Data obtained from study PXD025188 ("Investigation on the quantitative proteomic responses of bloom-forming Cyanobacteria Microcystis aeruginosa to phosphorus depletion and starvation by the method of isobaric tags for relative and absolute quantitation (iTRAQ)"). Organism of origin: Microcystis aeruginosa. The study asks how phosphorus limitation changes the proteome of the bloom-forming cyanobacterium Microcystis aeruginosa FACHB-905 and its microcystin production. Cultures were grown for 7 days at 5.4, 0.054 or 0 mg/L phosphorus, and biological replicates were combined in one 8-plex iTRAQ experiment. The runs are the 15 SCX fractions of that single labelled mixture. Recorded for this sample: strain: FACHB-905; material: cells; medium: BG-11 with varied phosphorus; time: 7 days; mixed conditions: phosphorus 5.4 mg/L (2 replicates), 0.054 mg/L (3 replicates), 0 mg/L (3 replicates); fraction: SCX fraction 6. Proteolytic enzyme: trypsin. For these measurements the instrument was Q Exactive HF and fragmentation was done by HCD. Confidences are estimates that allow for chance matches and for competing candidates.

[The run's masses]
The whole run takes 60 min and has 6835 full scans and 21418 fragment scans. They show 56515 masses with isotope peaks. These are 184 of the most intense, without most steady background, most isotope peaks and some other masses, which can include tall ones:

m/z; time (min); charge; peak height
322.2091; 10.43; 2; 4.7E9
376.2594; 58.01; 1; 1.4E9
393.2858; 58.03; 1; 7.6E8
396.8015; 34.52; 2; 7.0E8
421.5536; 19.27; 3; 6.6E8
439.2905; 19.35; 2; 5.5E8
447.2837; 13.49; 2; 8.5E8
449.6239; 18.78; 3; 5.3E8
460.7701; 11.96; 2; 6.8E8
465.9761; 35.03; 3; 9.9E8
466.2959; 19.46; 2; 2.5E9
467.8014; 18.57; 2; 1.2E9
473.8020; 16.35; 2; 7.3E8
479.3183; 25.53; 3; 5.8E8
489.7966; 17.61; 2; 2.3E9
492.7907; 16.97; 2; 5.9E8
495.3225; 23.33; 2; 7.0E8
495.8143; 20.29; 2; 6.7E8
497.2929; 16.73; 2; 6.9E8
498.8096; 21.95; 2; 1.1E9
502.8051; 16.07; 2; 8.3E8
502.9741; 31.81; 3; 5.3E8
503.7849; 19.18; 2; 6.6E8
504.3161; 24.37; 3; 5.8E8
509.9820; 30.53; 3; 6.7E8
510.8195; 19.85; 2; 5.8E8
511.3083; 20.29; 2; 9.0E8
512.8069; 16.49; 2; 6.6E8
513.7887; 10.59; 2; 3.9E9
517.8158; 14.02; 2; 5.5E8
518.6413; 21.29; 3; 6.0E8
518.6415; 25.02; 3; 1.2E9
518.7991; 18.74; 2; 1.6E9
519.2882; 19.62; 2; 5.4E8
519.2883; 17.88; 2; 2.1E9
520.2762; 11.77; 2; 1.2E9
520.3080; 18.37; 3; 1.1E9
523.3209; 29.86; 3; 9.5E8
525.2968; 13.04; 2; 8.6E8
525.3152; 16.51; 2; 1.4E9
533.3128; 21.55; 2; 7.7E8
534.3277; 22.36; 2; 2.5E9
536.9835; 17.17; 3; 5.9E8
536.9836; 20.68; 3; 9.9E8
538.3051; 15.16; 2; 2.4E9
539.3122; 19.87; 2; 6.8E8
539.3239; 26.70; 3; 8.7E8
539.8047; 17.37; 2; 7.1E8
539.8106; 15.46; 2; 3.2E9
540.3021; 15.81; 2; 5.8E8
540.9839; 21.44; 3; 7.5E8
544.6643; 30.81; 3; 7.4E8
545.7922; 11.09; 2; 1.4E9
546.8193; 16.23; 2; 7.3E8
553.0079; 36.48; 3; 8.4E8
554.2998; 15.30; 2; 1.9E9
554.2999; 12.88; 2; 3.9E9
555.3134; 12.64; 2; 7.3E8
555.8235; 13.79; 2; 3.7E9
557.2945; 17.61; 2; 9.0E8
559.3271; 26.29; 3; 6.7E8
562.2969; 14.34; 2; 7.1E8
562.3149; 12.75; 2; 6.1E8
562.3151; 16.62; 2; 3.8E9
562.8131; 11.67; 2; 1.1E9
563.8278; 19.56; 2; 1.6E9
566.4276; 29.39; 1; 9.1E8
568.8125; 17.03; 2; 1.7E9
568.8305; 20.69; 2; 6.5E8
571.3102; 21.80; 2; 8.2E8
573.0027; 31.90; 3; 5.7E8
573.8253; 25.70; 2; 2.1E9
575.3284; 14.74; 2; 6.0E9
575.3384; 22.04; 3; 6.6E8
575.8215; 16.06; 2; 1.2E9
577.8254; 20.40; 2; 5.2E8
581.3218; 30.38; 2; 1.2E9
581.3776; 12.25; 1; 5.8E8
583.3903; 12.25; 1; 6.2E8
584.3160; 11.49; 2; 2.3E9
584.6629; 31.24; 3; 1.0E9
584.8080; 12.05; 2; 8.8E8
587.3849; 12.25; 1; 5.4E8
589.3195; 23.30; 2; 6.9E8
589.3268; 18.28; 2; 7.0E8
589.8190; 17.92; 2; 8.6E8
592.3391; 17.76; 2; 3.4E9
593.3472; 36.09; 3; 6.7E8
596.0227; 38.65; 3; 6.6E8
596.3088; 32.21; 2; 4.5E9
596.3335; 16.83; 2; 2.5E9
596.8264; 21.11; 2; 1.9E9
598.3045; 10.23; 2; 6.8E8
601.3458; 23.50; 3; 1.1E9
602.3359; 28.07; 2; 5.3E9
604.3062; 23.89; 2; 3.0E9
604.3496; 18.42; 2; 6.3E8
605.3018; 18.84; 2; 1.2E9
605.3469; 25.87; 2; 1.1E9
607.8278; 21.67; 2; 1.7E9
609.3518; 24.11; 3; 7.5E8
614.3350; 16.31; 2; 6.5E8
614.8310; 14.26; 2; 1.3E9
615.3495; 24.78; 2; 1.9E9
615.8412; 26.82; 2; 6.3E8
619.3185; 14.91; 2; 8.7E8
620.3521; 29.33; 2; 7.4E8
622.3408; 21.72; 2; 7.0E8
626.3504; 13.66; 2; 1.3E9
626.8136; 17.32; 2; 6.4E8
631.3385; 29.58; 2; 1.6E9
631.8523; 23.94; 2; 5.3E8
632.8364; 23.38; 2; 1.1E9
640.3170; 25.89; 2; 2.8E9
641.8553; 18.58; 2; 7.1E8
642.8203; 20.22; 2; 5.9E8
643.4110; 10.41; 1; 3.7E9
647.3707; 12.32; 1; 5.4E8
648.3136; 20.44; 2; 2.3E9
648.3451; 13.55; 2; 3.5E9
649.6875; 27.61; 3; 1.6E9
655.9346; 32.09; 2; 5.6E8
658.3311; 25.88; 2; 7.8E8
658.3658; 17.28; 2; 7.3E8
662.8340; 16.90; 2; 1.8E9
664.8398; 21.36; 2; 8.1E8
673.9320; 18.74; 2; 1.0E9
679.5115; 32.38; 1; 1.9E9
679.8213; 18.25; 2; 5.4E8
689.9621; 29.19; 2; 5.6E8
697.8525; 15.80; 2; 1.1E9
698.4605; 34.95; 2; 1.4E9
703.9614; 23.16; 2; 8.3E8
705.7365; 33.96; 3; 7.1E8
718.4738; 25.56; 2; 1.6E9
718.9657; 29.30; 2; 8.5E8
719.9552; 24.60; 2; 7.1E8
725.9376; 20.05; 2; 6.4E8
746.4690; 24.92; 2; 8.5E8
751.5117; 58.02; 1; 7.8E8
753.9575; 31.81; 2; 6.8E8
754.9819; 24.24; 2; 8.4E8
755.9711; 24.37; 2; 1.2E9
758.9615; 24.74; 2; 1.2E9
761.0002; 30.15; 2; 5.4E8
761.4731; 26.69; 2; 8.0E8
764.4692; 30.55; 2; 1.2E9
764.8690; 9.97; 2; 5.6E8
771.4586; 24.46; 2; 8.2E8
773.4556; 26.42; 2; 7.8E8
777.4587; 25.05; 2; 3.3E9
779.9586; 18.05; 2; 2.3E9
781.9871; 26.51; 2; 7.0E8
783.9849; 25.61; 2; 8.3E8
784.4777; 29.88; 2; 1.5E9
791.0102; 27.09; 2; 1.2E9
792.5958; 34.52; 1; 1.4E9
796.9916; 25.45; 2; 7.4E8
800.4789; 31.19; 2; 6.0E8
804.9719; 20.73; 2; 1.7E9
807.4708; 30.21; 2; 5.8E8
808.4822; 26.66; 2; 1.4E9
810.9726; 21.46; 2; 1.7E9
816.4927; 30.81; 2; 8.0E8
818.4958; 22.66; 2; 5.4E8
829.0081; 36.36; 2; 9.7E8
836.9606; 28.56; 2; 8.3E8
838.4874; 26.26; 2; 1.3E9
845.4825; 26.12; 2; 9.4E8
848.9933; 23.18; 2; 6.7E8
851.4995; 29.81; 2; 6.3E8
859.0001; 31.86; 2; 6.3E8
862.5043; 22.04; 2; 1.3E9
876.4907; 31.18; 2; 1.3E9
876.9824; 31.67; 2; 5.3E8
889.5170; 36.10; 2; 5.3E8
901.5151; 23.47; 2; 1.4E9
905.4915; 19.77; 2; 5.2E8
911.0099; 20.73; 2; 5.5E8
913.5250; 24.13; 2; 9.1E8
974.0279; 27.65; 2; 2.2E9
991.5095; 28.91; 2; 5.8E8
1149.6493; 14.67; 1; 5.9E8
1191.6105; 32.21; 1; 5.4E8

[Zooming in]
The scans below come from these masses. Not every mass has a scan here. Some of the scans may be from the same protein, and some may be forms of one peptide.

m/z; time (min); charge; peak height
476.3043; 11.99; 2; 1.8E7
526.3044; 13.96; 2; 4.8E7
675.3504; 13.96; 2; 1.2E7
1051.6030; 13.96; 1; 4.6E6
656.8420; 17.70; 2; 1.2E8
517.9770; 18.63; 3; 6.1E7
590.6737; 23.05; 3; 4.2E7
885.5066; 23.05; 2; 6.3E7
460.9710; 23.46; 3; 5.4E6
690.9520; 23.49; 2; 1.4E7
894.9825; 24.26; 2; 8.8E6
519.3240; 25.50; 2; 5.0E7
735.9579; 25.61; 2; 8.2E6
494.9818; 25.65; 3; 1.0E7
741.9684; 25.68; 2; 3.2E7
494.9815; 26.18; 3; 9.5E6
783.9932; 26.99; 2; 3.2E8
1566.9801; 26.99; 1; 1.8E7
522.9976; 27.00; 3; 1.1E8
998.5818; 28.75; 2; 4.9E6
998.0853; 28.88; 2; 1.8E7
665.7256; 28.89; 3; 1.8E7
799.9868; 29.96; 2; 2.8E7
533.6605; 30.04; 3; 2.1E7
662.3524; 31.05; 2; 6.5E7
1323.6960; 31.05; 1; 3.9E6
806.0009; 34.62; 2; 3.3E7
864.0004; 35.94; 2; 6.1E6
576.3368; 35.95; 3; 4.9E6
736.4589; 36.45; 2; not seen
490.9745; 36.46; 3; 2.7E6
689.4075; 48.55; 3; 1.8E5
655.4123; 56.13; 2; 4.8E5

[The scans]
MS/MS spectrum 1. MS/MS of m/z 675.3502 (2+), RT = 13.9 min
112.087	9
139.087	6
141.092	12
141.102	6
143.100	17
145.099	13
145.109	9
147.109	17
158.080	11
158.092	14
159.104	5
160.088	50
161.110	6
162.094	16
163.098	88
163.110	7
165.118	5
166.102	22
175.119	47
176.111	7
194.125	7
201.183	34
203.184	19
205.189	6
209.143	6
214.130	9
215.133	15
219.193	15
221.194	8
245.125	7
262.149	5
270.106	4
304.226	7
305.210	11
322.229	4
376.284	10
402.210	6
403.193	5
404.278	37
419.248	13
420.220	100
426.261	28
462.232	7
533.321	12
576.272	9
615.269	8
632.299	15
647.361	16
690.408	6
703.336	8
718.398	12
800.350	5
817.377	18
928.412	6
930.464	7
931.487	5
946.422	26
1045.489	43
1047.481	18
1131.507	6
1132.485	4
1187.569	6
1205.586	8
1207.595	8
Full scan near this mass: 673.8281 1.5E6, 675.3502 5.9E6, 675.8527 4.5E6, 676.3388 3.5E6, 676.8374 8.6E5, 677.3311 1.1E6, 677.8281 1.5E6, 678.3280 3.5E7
Best candidate: [iTRAQ8plex]-VENAPDGTSR (very high, 99%)
Source protein: DNA-directed RNA polymerase subunit beta (rpoB, B0JGK6)
Fragment ions: y_1 +R (175.12); y_2 +S (262.15); y_4 +GT (420.22); y_6 +PD (632.30); y_7 +A (703.34); y_8 +N (817.38); y_9 +E (946.42); b_1 +[iTRAQ8plex]-V (404.28); b_2 +E (533.32); b_3 +N (647.36); b_4 +A (718.40); y_1-NH3 (158.09); y_2-NH3 (245.13); y_4-H2O (402.21); y_4-NH3 (403.19); y_6-NH3 (615.27); y_8-NH3 (800.35); y_9-H2O (928.41); a_1 (376.28); a_4 (690.41); internal PDG (270.11); imm(R-NH3) (112.09); whole tag (305.21)

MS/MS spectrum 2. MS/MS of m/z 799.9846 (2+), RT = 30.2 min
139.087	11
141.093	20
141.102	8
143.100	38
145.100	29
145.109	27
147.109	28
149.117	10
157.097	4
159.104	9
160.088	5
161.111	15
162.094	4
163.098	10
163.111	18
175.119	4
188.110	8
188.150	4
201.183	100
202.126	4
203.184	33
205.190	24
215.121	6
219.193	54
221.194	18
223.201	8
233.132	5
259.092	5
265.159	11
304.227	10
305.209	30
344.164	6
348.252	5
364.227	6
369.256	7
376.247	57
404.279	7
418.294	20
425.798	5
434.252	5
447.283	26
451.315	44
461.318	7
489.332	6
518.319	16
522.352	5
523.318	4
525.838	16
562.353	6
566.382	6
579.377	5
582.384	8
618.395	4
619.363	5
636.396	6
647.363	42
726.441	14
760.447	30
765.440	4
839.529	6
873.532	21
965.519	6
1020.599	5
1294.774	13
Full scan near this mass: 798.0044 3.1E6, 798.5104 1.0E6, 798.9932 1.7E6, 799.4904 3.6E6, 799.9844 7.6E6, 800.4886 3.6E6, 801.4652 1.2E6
Best candidate: [iTRAQ8plex]-AAAEIIFQK[iTRAQ8plex] (very high, 99%)
Source protein: Phosphomethylpyrimidine kinase (MAE_26430, B0JIG7)
Fragment ions: y_1 +K[iTRAQ8plex] (451.32); y_2 +Q (579.38); y_3 +F (726.44); y_4 +I (839.53); b_1 +[iTRAQ8plex]-A (376.25); b_2 +A (447.28); b_3 +A (518.32); b_4 +E (647.36); b_5 +I (760.45); b_6 +I (873.53); b_7 +F (1020.60); y_2-NH3 (562.35); a_1 (348.25); whole tag (305.21)

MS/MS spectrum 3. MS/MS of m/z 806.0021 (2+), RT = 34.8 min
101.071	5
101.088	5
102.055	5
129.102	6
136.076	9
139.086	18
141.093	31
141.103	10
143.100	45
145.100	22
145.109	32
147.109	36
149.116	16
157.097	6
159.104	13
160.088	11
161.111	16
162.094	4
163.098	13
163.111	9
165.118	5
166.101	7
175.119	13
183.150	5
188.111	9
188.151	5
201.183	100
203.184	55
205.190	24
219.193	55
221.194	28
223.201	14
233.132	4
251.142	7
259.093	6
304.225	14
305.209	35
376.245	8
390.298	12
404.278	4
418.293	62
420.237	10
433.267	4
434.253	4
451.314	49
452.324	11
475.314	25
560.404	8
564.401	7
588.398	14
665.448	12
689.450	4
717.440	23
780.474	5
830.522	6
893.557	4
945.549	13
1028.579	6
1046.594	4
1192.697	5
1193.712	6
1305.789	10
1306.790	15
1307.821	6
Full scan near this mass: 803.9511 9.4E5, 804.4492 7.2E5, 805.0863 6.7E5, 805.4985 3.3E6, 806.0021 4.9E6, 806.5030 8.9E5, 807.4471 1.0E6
Best candidate: [iTRAQ8plex]-LGLEIDTLK[iTRAQ8plex] at M+1 (very high, 99%)
Source protein: Band 7 protein (MAE_17740, B0JWB6)
Fragment ions: y_1 +K[iTRAQ8plex] (451.31); y_2 +L (564.40); y_3 +T (665.45); y_4 +D (780.47); y_5 +I (893.56); y_8 +GLE (1192.70); b_1 +[iTRAQ8plex]-L (418.29); b_2 +G (475.31); b_3 +L (588.40); b_4 +E (717.44); b_5 +I (830.52); b_6 +D (945.55); b_7 +T (1046.59); b_7-H2O (1028.58); a_1 (390.30); a_3 (560.40); a_4 (689.45); imm(E) (102.06); whole tag (305.21)

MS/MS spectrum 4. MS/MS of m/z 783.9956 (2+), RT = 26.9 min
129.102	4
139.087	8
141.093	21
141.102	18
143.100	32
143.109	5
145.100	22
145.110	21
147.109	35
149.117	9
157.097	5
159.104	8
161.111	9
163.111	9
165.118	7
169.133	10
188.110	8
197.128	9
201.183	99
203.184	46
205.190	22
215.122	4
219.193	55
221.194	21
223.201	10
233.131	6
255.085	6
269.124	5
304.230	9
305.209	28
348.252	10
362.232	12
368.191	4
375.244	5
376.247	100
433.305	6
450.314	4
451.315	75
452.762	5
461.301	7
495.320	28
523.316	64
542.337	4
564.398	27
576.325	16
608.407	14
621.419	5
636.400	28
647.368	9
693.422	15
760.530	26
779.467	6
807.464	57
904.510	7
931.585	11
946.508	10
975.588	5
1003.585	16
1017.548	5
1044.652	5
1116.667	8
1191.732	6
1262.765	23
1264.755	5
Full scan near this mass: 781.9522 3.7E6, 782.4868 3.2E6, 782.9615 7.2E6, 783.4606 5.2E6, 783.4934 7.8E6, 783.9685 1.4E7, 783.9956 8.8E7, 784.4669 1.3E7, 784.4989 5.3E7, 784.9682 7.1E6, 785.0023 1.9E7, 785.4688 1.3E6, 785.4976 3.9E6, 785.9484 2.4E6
Best candidate: [iTRAQ8plex]-AFIGNPVIK[iTRAQ8plex] (very high, 99%)
Source protein: ATP synthase subunit delta (atpH, B0JWV0)
Fragment ions: y_1 +K[iTRAQ8plex] (451.32); y_2 +I (564.40); y_4 +PV (760.53); y_6 +GN (931.59); y_8 +FI (1191.73); b_1 +[iTRAQ8plex]-A (376.25); b_2 +F (523.32); b_3 +I (636.40); b_4 +G (693.42); b_5 +N (807.46); b_6 +P (904.51); b_7 +V (1003.59); b_8 +I (1116.67); y_1-H2O (433.31); a_1 (348.25); a_2 (495.32); a_3 (608.41); a_5 (779.47); a_7 (975.59); internal PV-CO (169.13); internal PV (197.13); internal GNP (269.12); internal GNPV (368.19); whole tag (305.21)

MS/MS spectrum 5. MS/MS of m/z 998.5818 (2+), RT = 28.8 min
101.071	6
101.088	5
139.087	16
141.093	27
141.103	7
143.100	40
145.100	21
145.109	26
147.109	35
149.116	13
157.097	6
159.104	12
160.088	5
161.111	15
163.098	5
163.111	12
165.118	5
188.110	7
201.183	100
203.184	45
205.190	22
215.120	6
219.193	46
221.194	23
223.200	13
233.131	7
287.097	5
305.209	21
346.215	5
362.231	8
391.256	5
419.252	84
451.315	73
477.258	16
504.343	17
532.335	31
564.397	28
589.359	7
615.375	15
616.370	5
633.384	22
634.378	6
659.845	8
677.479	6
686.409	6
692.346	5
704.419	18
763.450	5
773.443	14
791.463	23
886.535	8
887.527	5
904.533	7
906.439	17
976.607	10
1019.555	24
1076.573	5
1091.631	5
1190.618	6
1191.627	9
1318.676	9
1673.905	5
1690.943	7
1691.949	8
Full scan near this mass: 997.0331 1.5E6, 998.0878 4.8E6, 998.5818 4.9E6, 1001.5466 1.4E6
Best candidate: [iTRAQ8plex]-NLTASIDGNQILK[iTRAQ8plex] at M+1 (very high, 99%)
Source protein: ABC-transporter ATP-binding protein (MAE_23080, B0JGC5)
Fragment ions: y_1 +K[iTRAQ8plex] (451.32); y_2 +L (564.40); y_3 +I (677.48); y_6 +GNQ (976.61); y_7 +D (1091.63); b_1 +[iTRAQ8plex]-N (419.25); b_2 +L (532.34); b_3 +T (633.38); b_4 +A (704.42); b_5 +S (791.46); b_6 +I (904.53); b_7 +D (1019.56); b_8 +G (1076.57); b_9 +N (1190.62); b_10 +Q (1318.68); b_3-H2O (615.38); b_4-H2O (686.41); b_5-H2O (773.44); b_6-H2O (886.54); a_1 (391.26); a_2 (504.34); a_5 (763.45); internal DGN (287.10); imm(Q) (101.07); whole tag (305.21); b_9 iso1 (1191.63)

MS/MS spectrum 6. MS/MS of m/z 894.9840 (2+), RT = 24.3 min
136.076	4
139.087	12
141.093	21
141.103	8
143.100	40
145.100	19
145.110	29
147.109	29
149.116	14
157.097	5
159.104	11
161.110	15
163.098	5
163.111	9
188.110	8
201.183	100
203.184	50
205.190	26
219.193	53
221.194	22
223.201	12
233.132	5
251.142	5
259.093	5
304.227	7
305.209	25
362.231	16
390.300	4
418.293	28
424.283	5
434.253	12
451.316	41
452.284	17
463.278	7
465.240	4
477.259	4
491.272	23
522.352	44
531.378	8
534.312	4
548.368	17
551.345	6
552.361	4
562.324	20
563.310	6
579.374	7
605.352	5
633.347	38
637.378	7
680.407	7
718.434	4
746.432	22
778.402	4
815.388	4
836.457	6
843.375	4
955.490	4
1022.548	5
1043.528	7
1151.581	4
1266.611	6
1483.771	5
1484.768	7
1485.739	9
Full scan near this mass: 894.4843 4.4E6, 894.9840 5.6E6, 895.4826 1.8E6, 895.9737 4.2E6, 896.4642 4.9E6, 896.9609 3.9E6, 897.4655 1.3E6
Best candidate: [iTRAQ8plex]-GEAAIFEEN[Deamidated]AK[iTRAQ8plex] at M+1 (high, 90%)
Source protein: Band 7 protein (MAE_17740, B0JWB6)
Fragment ions: y_1 +K[iTRAQ8plex] (451.32); y_2 +A (522.35); y_3 +N[Deamidated] (637.38); b_1 +[iTRAQ8plex]-G (362.23); b_2 +E (491.27); b_4 +AA (633.35); b_5 +I (746.43); b_7 +FE (1022.55); b_8 +E (1151.58); b_9 +N[Deamidated] (1266.61); a_2 (463.28); a_3 (534.31); a_4 (605.35); a_5 (718.43); whole tag (305.21)

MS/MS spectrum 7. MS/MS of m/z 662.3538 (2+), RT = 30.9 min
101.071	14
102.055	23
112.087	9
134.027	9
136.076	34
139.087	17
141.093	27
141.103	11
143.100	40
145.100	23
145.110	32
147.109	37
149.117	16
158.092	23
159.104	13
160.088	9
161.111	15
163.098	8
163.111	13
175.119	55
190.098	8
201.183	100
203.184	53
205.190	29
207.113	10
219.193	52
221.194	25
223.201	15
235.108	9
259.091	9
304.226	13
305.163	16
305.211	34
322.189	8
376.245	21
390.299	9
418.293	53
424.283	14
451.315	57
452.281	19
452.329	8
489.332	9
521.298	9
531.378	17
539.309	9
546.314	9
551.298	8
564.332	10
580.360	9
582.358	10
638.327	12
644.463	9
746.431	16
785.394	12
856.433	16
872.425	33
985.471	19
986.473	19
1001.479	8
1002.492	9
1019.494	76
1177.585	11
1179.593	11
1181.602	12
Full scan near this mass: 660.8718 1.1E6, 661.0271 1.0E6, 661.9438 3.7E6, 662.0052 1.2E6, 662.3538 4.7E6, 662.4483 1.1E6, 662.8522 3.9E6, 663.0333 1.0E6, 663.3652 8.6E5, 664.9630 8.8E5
Best candidate: [iTRAQ8plex]-FSFSTQFR (very high, 99%)
Source protein: Periplasmic protein (MAE_40910, B0JR44)
Fragment ions: y_1 +R (175.12); y_2 +F (322.19); y_4 +TQ (551.30); y_5 +S (638.33); y_6 +F (785.39); y_7 +S (872.43); b_1 +[iTRAQ8plex]-F (452.28); b_2 +S (539.31); y_1-NH3 (158.09); y_2-NH3 (305.16); b_2-H2O (521.30); a_1 (424.28); imm(Q) (101.07); imm(R-NH3) (112.09); whole tag (305.21)

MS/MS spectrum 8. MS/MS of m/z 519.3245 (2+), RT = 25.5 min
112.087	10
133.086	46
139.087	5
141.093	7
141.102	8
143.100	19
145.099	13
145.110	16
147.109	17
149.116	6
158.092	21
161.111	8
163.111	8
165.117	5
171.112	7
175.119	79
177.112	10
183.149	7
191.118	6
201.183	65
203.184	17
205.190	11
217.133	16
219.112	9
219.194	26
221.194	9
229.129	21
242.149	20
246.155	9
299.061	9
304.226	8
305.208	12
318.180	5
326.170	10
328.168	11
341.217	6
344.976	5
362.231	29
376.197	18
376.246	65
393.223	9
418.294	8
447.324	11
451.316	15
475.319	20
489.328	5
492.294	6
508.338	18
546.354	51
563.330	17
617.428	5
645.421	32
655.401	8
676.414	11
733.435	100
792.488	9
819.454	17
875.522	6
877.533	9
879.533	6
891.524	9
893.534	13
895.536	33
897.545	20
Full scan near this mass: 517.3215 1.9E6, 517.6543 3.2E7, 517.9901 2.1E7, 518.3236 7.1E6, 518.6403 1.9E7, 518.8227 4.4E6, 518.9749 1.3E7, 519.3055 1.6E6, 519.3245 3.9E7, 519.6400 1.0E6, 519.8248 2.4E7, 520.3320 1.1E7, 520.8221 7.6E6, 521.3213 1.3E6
Best candidate: [iTRAQ8plex]-GLAVFAR (very high, 99%)
Source protein: Large ribosomal subunit protein bL28 (rpmB, B0JLJ8)
Fragment ions: y_1 +R (175.12); y_2 +A (246.16); y_3 +F (393.22); y_4 +V (492.29); y_5 +A (563.33); y_6 +L (676.41); b_1 +[iTRAQ8plex]-G (362.23); b_2 +L (475.32); b_3 +A (546.35); b_4 +V (645.42); b_5 +F (792.49); y_1-NH3 (158.09); y_2-NH3 (229.13); y_3-NH3 (376.20); a_2 (447.32); a_4 (617.43); internal AVF (318.18); imm(R-NH3) (112.09)

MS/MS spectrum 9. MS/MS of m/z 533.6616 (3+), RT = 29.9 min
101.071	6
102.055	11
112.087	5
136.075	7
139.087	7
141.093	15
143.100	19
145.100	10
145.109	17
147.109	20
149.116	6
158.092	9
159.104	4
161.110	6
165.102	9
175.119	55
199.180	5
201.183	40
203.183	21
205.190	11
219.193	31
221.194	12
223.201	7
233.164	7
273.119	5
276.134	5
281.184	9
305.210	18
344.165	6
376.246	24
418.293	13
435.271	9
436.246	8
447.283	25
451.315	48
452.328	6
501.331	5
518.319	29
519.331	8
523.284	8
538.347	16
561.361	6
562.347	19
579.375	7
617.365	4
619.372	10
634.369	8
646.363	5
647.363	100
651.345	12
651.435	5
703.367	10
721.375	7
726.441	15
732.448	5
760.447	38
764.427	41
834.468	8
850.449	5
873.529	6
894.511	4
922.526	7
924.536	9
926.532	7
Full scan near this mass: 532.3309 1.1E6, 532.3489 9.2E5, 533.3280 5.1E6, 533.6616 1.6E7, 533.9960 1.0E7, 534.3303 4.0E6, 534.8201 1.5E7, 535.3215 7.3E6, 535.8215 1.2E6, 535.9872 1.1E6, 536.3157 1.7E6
Same neutral mass as scan 2, at another charge and at about the same time. The peaks in common include scan 2's b_2, b_3, b_4, b_5, b_6, y_1, y_2 and y_3.
Best candidate: [iTRAQ8plex]-AAAEIIFQK[iTRAQ8plex] (very high, 99%)
Source protein: Phosphomethylpyrimidine kinase (MAE_26430, B0JIG7)
Fragment ions: y_1 +K[iTRAQ8plex] (451.32); y_2 +Q (579.38); y_3 +F (726.44); b_1 +[iTRAQ8plex]-A (376.25); b_2 +A (447.28); b_3 +A (518.32); b_4 +E (647.36); b_5 +I (760.45); b_6 +I (873.53); y_2-H2O (561.36); y_2-NH3 (562.35); a_4 (619.37); a_5 (732.45); imm(Q) (101.07); imm(E) (102.06); whole tag (305.21)

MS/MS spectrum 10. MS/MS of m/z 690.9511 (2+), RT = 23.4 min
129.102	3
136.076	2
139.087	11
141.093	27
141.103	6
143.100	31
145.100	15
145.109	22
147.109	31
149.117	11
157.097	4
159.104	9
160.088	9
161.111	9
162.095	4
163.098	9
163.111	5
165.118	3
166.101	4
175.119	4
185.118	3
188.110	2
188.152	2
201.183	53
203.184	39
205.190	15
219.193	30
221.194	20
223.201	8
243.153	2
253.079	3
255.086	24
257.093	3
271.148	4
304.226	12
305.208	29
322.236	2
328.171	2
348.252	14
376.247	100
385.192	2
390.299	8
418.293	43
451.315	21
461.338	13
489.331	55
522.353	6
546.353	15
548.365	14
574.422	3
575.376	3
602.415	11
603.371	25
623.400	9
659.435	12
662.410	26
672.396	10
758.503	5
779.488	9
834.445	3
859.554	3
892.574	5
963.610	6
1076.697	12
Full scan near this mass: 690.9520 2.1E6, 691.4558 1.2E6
Best candidate: [iTRAQ8plex]-LAIGVTAK[iTRAQ8plex] (very high, 99%)
Source protein: Uncharacterized protein (MAE_30690, B0JKV2)
Fragment ions: y_1 +K[iTRAQ8plex] (451.32); y_2 +A (522.35); y_3 +T (623.40); y_5 +GV (779.49); y_6 +I (892.57); y_7 +A (963.61); b_1 +[iTRAQ8plex]-L (418.29); b_2 +A (489.33); b_3 +I (602.42); b_4 +G (659.44); b_5 +V (758.50); b_6 +T (859.55); a_1 (390.30); a_2 (461.34); a_3 (574.42); whole tag (305.21)

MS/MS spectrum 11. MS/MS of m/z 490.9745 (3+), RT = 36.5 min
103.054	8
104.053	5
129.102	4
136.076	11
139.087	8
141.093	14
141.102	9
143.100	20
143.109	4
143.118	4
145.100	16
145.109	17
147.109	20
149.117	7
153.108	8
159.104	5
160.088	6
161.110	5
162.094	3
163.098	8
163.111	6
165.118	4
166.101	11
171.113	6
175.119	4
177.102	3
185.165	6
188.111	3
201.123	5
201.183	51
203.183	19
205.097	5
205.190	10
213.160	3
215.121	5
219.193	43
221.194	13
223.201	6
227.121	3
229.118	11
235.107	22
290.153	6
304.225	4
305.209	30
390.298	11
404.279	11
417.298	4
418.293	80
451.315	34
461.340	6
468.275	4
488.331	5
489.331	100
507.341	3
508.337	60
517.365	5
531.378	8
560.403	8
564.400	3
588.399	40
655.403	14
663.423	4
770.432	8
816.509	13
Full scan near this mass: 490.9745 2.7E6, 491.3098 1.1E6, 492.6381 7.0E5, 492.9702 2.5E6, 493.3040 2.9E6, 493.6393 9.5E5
Best candidate: [iTRAQ8plex]-IAVLDFGK[iTRAQ8plex] (very high, 99%)
Source protein: Amino acid transport system ATP-binding protein (MAE_62970, B0JLC0)
Fragment ions: y_1 +K[iTRAQ8plex] (451.32); y_2 +G (508.34); y_3 +F (655.40); y_4 +D (770.43); b_1 +[iTRAQ8plex]-I (418.29); b_2 +A (489.33); b_3 +V (588.40); b_5 +LD (816.51); a_1 (390.30); a_2 (461.34); a_3 (560.40); internal AV-CO (143.12); internal AV (171.11); internal FG-CO (177.10); internal VL-CO (185.17); internal LD-CO (201.12); internal FG (205.10); internal VL (213.16); internal LD (229.12); whole tag (305.21)

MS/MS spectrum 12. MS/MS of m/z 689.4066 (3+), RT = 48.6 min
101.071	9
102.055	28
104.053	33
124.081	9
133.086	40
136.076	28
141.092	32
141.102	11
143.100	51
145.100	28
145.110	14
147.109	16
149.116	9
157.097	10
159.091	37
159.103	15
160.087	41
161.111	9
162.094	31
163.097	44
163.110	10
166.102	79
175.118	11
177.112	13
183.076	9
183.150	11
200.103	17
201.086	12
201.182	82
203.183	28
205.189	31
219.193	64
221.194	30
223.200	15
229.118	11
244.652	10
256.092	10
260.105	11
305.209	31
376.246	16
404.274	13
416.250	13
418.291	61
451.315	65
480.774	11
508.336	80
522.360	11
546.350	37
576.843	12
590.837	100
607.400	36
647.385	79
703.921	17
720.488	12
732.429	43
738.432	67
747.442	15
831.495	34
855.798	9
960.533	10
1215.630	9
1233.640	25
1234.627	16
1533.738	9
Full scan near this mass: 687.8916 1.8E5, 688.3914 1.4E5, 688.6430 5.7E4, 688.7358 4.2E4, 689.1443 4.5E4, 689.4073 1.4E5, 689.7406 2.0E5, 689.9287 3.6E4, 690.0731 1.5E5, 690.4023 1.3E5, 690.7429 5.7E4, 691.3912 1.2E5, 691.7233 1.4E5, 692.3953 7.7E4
Best candidate: [iTRAQ8plex]-IGAWVEASDILVGK[iTRAQ8plex] (very high, 99%)
Source protein: DNA-directed RNA polymerase subunit beta (rpoB, B0JGK6)
Fragment ions: y_1 +K[iTRAQ8plex] (451.32); y_2 +G (508.34); y_3 +V (607.40); y_4 +L (720.49); b_1 +[iTRAQ8plex]-I (418.29); b_3 +GA (546.35); b_4 +W (732.43); b_5 +V (831.50); b_6 +E (960.53); b_9 +ASD (1233.64); b_9-H2O (1215.63); imm(E) (102.06); imm(W) (159.09); whole tag (305.21)

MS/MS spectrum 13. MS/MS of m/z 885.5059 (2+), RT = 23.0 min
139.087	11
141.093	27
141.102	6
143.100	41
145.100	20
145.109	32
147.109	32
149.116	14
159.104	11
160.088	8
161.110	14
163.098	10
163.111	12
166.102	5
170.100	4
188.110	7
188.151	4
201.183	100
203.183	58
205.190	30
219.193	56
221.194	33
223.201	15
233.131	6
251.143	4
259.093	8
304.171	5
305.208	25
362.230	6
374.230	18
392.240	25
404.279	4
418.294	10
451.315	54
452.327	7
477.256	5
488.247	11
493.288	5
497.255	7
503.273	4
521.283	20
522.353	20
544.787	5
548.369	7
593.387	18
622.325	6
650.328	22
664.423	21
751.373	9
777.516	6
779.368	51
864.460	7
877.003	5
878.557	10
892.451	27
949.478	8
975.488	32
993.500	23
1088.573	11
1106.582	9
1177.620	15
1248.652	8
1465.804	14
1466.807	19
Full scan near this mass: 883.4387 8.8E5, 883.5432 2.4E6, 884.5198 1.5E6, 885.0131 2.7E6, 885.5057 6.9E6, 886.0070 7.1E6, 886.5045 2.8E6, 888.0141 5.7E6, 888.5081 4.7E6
Best candidate: [iTRAQ8plex]-SEEEITIAAAK[iTRAQ8plex] (very high, 99%)
Source protein: Band 7 protein (MAE_17740, B0JWB6)
Fragment ions: y_1 +K[iTRAQ8plex] (451.32); y_2 +A (522.35); y_3 +A (593.39); y_4 +A (664.42); y_5 +I (777.52); y_6 +T (878.56); b_1 +[iTRAQ8plex]-S (392.24); b_2 +E (521.28); b_3 +E (650.33); b_4 +E (779.37); b_5 +I (892.45); b_6 +T (993.50); b_7 +I (1106.58); b_8 +A (1177.62); b_9 +A (1248.65); b_2-H2O (503.27); b_6-H2O (975.49); b_7-H2O (1088.57); a_2 (493.29); a_3 (622.33); a_4 (751.37); a_5 (864.46); precursor-NH3 2+ (877.00); whole tag (305.21)

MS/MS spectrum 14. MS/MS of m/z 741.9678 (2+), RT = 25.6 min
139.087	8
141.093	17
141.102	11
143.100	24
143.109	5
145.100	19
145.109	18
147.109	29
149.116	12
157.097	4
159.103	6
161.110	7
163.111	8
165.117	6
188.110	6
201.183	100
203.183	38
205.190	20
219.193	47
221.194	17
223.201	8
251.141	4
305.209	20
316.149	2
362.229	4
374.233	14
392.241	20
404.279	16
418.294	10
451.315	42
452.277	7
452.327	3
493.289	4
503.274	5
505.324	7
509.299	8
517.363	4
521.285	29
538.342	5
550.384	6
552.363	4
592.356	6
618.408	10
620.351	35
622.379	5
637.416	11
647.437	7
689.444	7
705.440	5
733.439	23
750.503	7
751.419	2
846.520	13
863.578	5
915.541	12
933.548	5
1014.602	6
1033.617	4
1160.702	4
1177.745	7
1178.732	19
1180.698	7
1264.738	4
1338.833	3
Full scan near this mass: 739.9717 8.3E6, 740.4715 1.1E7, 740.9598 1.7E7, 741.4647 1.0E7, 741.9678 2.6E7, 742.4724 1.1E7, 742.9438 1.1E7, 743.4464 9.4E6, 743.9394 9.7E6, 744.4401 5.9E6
Best candidate: [iTRAQ8plex]-SEVILSVK[iTRAQ8plex] (very high, 99%)
Source protein: ABC-transporter ATP-binding protein (MAE_23080, B0JGC5)
Fragment ions: y_1 +K[iTRAQ8plex] (451.32); y_2 +V (550.38); y_3 +S (637.42); y_4 +L (750.50); y_5 +I (863.58); b_1 +[iTRAQ8plex]-S (392.24); b_2 +E (521.29); b_3 +V (620.35); b_4 +I (733.44); b_5 +L (846.52); b_6 +S (933.55); b_2-H2O (503.27); b_6-H2O (915.54); b_7-H2O (1014.60); a_2 (493.29); a_3 (592.36); a_4 (705.44); whole tag (305.21)

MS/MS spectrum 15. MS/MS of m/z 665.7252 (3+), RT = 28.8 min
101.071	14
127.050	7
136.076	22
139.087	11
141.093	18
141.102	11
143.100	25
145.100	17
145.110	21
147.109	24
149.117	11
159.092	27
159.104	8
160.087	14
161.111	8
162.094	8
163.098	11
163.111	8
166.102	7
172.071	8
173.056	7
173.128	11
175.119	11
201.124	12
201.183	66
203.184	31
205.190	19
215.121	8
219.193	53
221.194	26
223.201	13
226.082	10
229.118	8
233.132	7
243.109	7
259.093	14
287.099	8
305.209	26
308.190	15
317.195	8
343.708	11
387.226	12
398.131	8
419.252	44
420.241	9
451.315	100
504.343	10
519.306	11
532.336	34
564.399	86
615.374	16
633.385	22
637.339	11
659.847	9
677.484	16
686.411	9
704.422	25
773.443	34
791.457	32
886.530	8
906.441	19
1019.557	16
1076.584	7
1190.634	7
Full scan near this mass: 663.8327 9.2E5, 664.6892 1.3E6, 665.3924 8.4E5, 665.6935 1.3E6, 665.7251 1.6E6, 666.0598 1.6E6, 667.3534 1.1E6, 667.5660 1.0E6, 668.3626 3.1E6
Best candidate: [iTRAQ8plex]-NLTASIDGNQILK[iTRAQ8plex] (very high, 99%)
Source protein: ABC-transporter ATP-binding protein (MAE_23080, B0JGC5)
Fragment ions: y_1 +K[iTRAQ8plex] (451.32); y_2 +L (564.40); y_3 +I (677.48); b_1 +[iTRAQ8plex]-N (419.25); b_2 +L (532.34); b_3 +T (633.39); b_4 +A (704.42); b_5 +S (791.46); b_7 +ID (1019.56); b_8 +G (1076.58); b_9 +N (1190.63); b_3-H2O (615.37); b_4-H2O (686.41); b_5-H2O (773.44); b_6-H2O (886.53); a_2 (504.34); internal DGN (287.10); imm(Q) (101.07); whole tag (305.21)

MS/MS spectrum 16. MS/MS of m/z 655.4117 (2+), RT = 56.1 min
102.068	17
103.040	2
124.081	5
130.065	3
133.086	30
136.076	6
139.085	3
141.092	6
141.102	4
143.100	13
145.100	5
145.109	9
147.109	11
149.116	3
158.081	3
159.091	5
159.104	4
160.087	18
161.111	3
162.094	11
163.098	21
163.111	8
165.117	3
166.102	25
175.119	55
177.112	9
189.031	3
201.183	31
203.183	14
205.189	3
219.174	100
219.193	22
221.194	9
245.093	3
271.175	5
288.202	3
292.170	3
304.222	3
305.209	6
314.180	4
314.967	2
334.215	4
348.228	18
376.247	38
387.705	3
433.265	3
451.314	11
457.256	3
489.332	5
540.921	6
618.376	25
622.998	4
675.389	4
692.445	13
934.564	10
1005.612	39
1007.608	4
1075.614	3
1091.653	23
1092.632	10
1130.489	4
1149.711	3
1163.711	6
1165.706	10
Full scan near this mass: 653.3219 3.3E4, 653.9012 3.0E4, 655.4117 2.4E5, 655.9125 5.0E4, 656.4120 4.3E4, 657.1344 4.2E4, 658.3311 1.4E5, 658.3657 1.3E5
Best candidate: not identified

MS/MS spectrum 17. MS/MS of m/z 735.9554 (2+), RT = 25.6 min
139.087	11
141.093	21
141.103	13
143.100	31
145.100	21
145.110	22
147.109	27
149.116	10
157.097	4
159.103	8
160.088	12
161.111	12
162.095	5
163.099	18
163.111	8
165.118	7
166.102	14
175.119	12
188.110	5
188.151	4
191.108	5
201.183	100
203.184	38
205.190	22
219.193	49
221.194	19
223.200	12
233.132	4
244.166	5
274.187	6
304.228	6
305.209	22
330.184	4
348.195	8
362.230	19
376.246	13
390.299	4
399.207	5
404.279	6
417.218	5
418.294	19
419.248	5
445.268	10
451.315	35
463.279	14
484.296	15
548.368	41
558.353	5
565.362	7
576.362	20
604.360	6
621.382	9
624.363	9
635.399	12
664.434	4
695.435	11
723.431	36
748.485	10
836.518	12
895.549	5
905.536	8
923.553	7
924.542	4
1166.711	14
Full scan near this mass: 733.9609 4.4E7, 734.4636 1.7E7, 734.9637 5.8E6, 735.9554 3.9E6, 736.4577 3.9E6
Best candidate: [iTRAQ8plex]-GTLFISPK[iTRAQ8plex] (very high, 99%)
Source protein: Uncharacterized protein (MAE_55890, B0JHJ9)
Fragment ions: y_1 +K[iTRAQ8plex] (451.32); y_2 +P (548.37); y_3 +S (635.40); y_4 +I (748.49); y_5 +F (895.55); b_1 +[iTRAQ8plex]-G (362.23); b_2 +T (463.28); b_3 +L (576.36); b_4 +F (723.43); b_5 +I (836.52); b_6 +S (923.55); b_2-H2O (445.27); b_3-H2O (558.35); b_6-H2O (905.54); a_4 (695.44); whole tag (305.21)

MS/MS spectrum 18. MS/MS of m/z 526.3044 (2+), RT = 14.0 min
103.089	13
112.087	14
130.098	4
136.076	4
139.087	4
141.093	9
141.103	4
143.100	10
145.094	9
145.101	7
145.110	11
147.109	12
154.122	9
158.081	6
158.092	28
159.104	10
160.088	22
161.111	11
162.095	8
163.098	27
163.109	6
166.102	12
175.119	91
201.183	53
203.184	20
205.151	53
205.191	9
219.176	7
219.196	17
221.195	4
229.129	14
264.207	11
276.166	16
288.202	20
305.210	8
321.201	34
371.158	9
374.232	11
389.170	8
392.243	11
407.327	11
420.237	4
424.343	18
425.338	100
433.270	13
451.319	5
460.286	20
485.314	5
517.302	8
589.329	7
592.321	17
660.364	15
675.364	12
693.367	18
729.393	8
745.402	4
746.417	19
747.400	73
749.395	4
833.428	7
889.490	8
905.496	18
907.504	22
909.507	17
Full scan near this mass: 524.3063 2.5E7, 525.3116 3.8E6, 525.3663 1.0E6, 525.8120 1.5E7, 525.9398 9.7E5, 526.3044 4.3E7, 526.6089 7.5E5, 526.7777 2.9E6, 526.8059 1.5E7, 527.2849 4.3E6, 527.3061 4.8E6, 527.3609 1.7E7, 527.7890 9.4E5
Best candidate: [iTRAQ8plex]-SAETIAR (very high, 98%)
Source protein: Zinc ABC-transporter zinc-binding protein component (MAE_20780, B0JXS3)
Fragment ions: y_1 +R (175.12); y_4 +TIA (460.29); y_5 +E (589.33); y_6 +A (660.36); b_1 +[iTRAQ8plex]-S (392.24); b_3 +AE (592.32); b_4 +T (693.37); y_1-NH3 (158.09); y_2-NH3 (229.13); b_4-H2O (675.36); precursor-H2O 2+ (517.30); imm(R-NH3) (112.09); whole tag (305.21)

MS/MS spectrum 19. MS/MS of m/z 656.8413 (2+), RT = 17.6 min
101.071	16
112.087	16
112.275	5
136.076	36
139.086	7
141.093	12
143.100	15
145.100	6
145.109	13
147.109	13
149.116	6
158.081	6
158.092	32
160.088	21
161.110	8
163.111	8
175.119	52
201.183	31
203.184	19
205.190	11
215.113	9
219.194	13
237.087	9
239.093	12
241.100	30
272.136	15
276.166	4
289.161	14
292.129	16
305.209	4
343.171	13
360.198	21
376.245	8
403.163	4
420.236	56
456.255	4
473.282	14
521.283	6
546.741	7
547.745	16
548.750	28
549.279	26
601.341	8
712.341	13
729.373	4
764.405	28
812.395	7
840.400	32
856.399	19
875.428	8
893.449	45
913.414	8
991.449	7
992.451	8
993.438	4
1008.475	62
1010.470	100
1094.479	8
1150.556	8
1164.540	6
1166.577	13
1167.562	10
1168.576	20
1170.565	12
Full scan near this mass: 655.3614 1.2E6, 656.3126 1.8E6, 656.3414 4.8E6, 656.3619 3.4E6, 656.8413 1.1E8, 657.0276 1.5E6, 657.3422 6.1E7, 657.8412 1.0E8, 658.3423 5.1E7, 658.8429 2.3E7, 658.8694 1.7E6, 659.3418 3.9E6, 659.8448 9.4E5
Best candidate: [iTRAQ8plex]-DEYQIAGGR (very high, 99%)
Source protein: Periplasmic protein (MAE_40910, B0JR44)
Fragment ions: y_1 +R (175.12); y_3 +GG (289.16); y_4 +A (360.20); y_5 +I (473.28); y_6 +Q (601.34); y_7 +Y (764.41); y_8 +E (893.45); b_1 +[iTRAQ8plex]-D (420.24); b_2 +E (549.28); b_3 +Y (712.34); b_4 +Q (840.40); y_1-NH3 (158.09); y_2-NH3 (215.11); y_3-NH3 (272.14); y_4-NH3 (343.17); y_5-NH3 (456.26); y_8-H2O (875.43); a_2 (521.28); imm(Q) (101.07); imm(R-NH3) (112.09); imm(Y) (136.08); whole tag (305.21)

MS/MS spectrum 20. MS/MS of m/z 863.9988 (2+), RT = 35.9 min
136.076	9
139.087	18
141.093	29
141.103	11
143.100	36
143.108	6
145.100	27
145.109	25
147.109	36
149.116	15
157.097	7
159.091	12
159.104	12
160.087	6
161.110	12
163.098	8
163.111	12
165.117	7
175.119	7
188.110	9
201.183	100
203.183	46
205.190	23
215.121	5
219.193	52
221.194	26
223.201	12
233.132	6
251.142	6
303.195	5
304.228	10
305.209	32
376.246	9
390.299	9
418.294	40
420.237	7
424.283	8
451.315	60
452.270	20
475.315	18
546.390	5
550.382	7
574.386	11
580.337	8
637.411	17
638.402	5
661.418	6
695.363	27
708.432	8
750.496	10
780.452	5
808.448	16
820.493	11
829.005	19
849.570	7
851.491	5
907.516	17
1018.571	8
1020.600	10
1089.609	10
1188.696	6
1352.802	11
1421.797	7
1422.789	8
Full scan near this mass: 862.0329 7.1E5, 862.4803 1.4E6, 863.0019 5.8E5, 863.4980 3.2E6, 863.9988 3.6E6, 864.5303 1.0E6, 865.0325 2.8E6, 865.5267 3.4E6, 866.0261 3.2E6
Best candidate: [iTRAQ8plex]-IGVSLEDAWK[iTRAQ8plex] at M+1 (very high, 99%)
Source protein: Zinc ABC-transporter zinc-binding protein component (MAE_20780, B0JXS3)
Fragment ions: y_1 +K[iTRAQ8plex] (451.32); y_3 +AW (708.43); b_1 +[iTRAQ8plex]-I (418.29); b_2 +G (475.32); b_3 +V (574.39); b_4 +S (661.42); b_7 +LED (1018.57); b_8 +A (1089.61); a_1 (390.30); a_3 (546.39); imm(W) (159.09); whole tag (305.21)

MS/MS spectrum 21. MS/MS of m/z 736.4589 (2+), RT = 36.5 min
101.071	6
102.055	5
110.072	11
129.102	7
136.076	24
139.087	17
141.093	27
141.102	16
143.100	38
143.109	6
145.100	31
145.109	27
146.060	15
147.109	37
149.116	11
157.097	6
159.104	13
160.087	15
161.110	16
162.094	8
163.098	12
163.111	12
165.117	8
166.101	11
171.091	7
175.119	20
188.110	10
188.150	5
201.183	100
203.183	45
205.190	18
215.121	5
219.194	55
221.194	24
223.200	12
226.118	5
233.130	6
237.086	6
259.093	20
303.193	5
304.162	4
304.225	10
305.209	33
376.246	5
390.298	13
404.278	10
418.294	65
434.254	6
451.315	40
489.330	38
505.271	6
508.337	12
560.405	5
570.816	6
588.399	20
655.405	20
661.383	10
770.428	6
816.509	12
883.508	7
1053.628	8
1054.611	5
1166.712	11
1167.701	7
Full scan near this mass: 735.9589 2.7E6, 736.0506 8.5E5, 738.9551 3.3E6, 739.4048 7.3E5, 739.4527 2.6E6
Best candidate: [iTRAQ8plex]-IAVLDFGK[iTRAQ8plex] at M+1 (very high, 99%)
Source protein: Amino acid transport system ATP-binding protein (MAE_62970, B0JLC0)
Fragment ions: y_1 +K[iTRAQ8plex] (451.32); y_2 +G (508.34); y_3 +F (655.41); y_4 +D (770.43); y_5 +L (883.51); y_7 +AV (1053.63); b_1 +[iTRAQ8plex]-I (418.29); b_2 +A (489.33); b_3 +V (588.40); b_5 +LD (816.51); a_1 (390.30); a_3 (560.41); whole tag (305.21)

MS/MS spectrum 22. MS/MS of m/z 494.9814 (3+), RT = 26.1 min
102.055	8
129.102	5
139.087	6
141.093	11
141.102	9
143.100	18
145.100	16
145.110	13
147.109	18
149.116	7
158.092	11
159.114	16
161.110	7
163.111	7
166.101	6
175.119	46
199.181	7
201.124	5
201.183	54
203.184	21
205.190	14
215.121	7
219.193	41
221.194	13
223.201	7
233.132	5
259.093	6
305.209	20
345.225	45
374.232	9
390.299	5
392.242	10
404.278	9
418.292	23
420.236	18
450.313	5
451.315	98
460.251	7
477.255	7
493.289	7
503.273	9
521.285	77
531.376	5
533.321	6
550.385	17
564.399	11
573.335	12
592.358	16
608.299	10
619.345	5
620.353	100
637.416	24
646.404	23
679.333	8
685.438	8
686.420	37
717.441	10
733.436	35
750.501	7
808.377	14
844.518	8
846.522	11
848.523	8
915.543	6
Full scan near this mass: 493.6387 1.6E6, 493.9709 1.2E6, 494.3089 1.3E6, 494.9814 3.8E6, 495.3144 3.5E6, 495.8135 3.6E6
Same neutral mass as scan 14, in a different charge state and at about the same time. The peaks in common include that scan's b_2, b_3, b_4, b_5, y_1, y_2, y_3 and y_4.
Best candidate: [iTRAQ8plex]-SEVILSVK[iTRAQ8plex] (very high, 99%)
Source protein: ABC-transporter ATP-binding protein (MAE_23080, B0JGC5)
Fragment ions: y_1 +K[iTRAQ8plex] (451.32); y_2 +V (550.39); y_3 +S (637.42); y_4 +L (750.50); b_1 +[iTRAQ8plex]-S (392.24); b_2 +E (521.29); b_3 +V (620.35); b_4 +I (733.44); b_5 +L (846.52); b_2-H2O (503.27); b_6-H2O (915.54); a_2 (493.29); a_3 (592.36); imm(E) (102.06); whole tag (305.21)

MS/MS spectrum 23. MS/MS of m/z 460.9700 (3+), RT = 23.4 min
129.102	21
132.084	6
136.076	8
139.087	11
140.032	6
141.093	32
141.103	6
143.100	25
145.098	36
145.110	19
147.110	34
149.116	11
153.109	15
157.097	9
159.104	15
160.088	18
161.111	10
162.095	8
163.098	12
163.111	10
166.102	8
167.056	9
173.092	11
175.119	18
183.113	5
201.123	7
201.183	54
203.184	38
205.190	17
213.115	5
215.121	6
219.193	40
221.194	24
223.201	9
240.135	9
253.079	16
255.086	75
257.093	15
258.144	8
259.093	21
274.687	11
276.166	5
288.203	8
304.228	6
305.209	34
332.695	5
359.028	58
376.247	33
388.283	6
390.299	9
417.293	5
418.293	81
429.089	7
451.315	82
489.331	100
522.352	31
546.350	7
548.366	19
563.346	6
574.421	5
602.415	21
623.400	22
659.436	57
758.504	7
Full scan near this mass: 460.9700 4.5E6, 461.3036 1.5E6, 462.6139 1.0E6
The same neutral mass as scan 10, at another charge and at about the same time. The peaks in common include that scan's b_1, b_2, b_3, b_4, b_5, y_1, y_2 and y_3.
Best candidate: [iTRAQ8plex]-LAIGVTAK[iTRAQ8plex] (very high, 99%)
Source protein: Uncharacterized protein (MAE_30690, B0JKV2)
Fragment ions: y_1 +K[iTRAQ8plex] (451.32); y_2 +A (522.35); y_3 +T (623.40); b_1 +[iTRAQ8plex]-L (418.29); b_2 +A (489.33); b_3 +I (602.42); b_4 +G (659.44); b_5 +V (758.50); a_1 (390.30); a_3 (574.42); internal GVT-H2O (240.14); internal GVT (258.14); whole tag (305.21)

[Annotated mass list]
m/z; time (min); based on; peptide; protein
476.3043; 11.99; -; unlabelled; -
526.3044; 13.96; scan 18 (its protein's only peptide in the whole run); [iTRAQ8plex]-SAETIAR; Zinc ABC-transporter zinc-binding protein component (B0JXS3) (rests on one peptide)
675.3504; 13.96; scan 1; [iTRAQ8plex]-VENAPDGTSR; rpoB
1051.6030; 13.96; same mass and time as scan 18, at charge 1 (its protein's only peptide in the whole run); [iTRAQ8plex]-SAETIAR; Zinc ABC-transporter zinc-binding protein component (B0JXS3) (rests on one peptide)
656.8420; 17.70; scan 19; [iTRAQ8plex]-DEYQIAGGR; Periplasmic protein (B0JR44)
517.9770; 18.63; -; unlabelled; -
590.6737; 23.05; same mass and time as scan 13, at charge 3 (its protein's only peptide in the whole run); [iTRAQ8plex]-SEEEITIAAAK[iTRAQ8plex]; Band 7 protein (B0JWB6) (rests on one peptide)
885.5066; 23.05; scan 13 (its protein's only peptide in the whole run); [iTRAQ8plex]-SEEEITIAAAK[iTRAQ8plex]; Band 7 protein (B0JWB6) (rests on one peptide)
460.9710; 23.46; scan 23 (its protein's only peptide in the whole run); [iTRAQ8plex]-LAIGVTAK[iTRAQ8plex]; Uncharacterized protein (B0JKV2) (rests on one peptide)
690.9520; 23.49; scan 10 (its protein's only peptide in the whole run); [iTRAQ8plex]-LAIGVTAK[iTRAQ8plex]; Uncharacterized protein (B0JKV2) (rests on one peptide)
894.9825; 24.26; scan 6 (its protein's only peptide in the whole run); [iTRAQ8plex]-GEAAIFEEN[Deamidated]AK[iTRAQ8plex] at M+1; Band 7 protein (B0JWB6) (rests on one peptide)
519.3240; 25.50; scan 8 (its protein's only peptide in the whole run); [iTRAQ8plex]-GLAVFAR; rpmB (rests on one peptide)
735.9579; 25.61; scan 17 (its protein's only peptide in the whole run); [iTRAQ8plex]-GTLFISPK[iTRAQ8plex]; Uncharacterized protein (B0JHJ9) (rests on one peptide)
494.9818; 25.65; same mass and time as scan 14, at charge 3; [iTRAQ8plex]-SEVILSVK[iTRAQ8plex]; ABC-transporter ATP-binding protein (B0JGC5)
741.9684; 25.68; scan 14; [iTRAQ8plex]-SEVILSVK[iTRAQ8plex]; ABC-transporter ATP-binding protein (B0JGC5)
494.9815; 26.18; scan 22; [iTRAQ8plex]-SEVILSVK[iTRAQ8plex]; ABC-transporter ATP-binding protein (B0JGC5)
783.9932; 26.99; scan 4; [iTRAQ8plex]-AFIGNPVIK[iTRAQ8plex]; atpH
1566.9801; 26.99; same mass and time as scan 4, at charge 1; [iTRAQ8plex]-AFIGNPVIK[iTRAQ8plex]; atpH
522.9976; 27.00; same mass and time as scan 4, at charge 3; [iTRAQ8plex]-AFIGNPVIK[iTRAQ8plex]; atpH
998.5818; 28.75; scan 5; [iTRAQ8plex]-NLTASIDGNQILK[iTRAQ8plex] at M+1; ABC-transporter ATP-binding protein (B0JGC5)
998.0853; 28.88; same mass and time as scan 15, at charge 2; [iTRAQ8plex]-NLTASIDGNQILK[iTRAQ8plex]; ABC-transporter ATP-binding protein (B0JGC5)
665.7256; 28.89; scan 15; [iTRAQ8plex]-NLTASIDGNQILK[iTRAQ8plex]; ABC-transporter ATP-binding protein (B0JGC5)
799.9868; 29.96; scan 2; [iTRAQ8plex]-AAAEIIFQK[iTRAQ8plex]; Phosphomethylpyrimidine kinase (B0JIG7)
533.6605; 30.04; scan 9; [iTRAQ8plex]-AAAEIIFQK[iTRAQ8plex]; Phosphomethylpyrimidine kinase (B0JIG7)
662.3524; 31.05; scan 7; [iTRAQ8plex]-FSFSTQFR; Periplasmic protein (B0JR44)
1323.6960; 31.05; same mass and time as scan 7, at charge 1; [iTRAQ8plex]-FSFSTQFR; Periplasmic protein (B0JR44)
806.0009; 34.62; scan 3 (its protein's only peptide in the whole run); [iTRAQ8plex]-LGLEIDTLK[iTRAQ8plex] at M+1; Band 7 protein (B0JWB6) (rests on one peptide)
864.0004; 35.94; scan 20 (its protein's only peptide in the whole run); [iTRAQ8plex]-IGVSLEDAWK[iTRAQ8plex] at M+1; Zinc ABC-transporter zinc-binding protein component (B0JXS3) (rests on one peptide)
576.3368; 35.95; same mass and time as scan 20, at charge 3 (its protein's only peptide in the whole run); [iTRAQ8plex]-IGVSLEDAWK[iTRAQ8plex] at M+1; Zinc ABC-transporter zinc-binding protein component (B0JXS3) (rests on one peptide)
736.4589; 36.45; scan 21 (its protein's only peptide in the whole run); [iTRAQ8plex]-IAVLDFGK[iTRAQ8plex] at M+1; Amino acid transport system ATP-binding protein (B0JLC0) (rests on one peptide)
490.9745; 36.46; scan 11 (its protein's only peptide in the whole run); [iTRAQ8plex]-IAVLDFGK[iTRAQ8plex]; Amino acid transport system ATP-binding protein (B0JLC0) (rests on one peptide)
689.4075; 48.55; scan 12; [iTRAQ8plex]-IGAWVEASDILVGK[iTRAQ8plex]; rpoB
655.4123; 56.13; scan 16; unlabelled; -

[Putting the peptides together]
- Scans 1 and 12: 2 peptides of DNA-directed RNA polymerase subunit beta (rpoB, B0JGK6). These scans cover residues 737-750 and 1067-1076 of its 1111 residues.
- Scans 3, 6 and 13: 3 peptides of Band 7 protein (MAE_17740, B0JWB6). These scans cover residues 199-207, 286-296 and 339-349 of its 444 residues.
- Scans 5, 14, 15 and 22: 2 peptides of ABC-transporter ATP-binding protein (MAE_23080, B0JGC5). These scans cover residues 2-22 of its 256 residues.
- Scans 7 and 19: 2 peptides of Periplasmic protein (MAE_40910, B0JR44). These scans cover residues 106-113 and 169-177 of its 200 residues.
- Scans 18 and 20: 2 peptides of Zinc ABC-transporter zinc-binding protein component (MAE_20780, B0JXS3). These scans cover residues 91-100 and 276-282 of its 315 residues.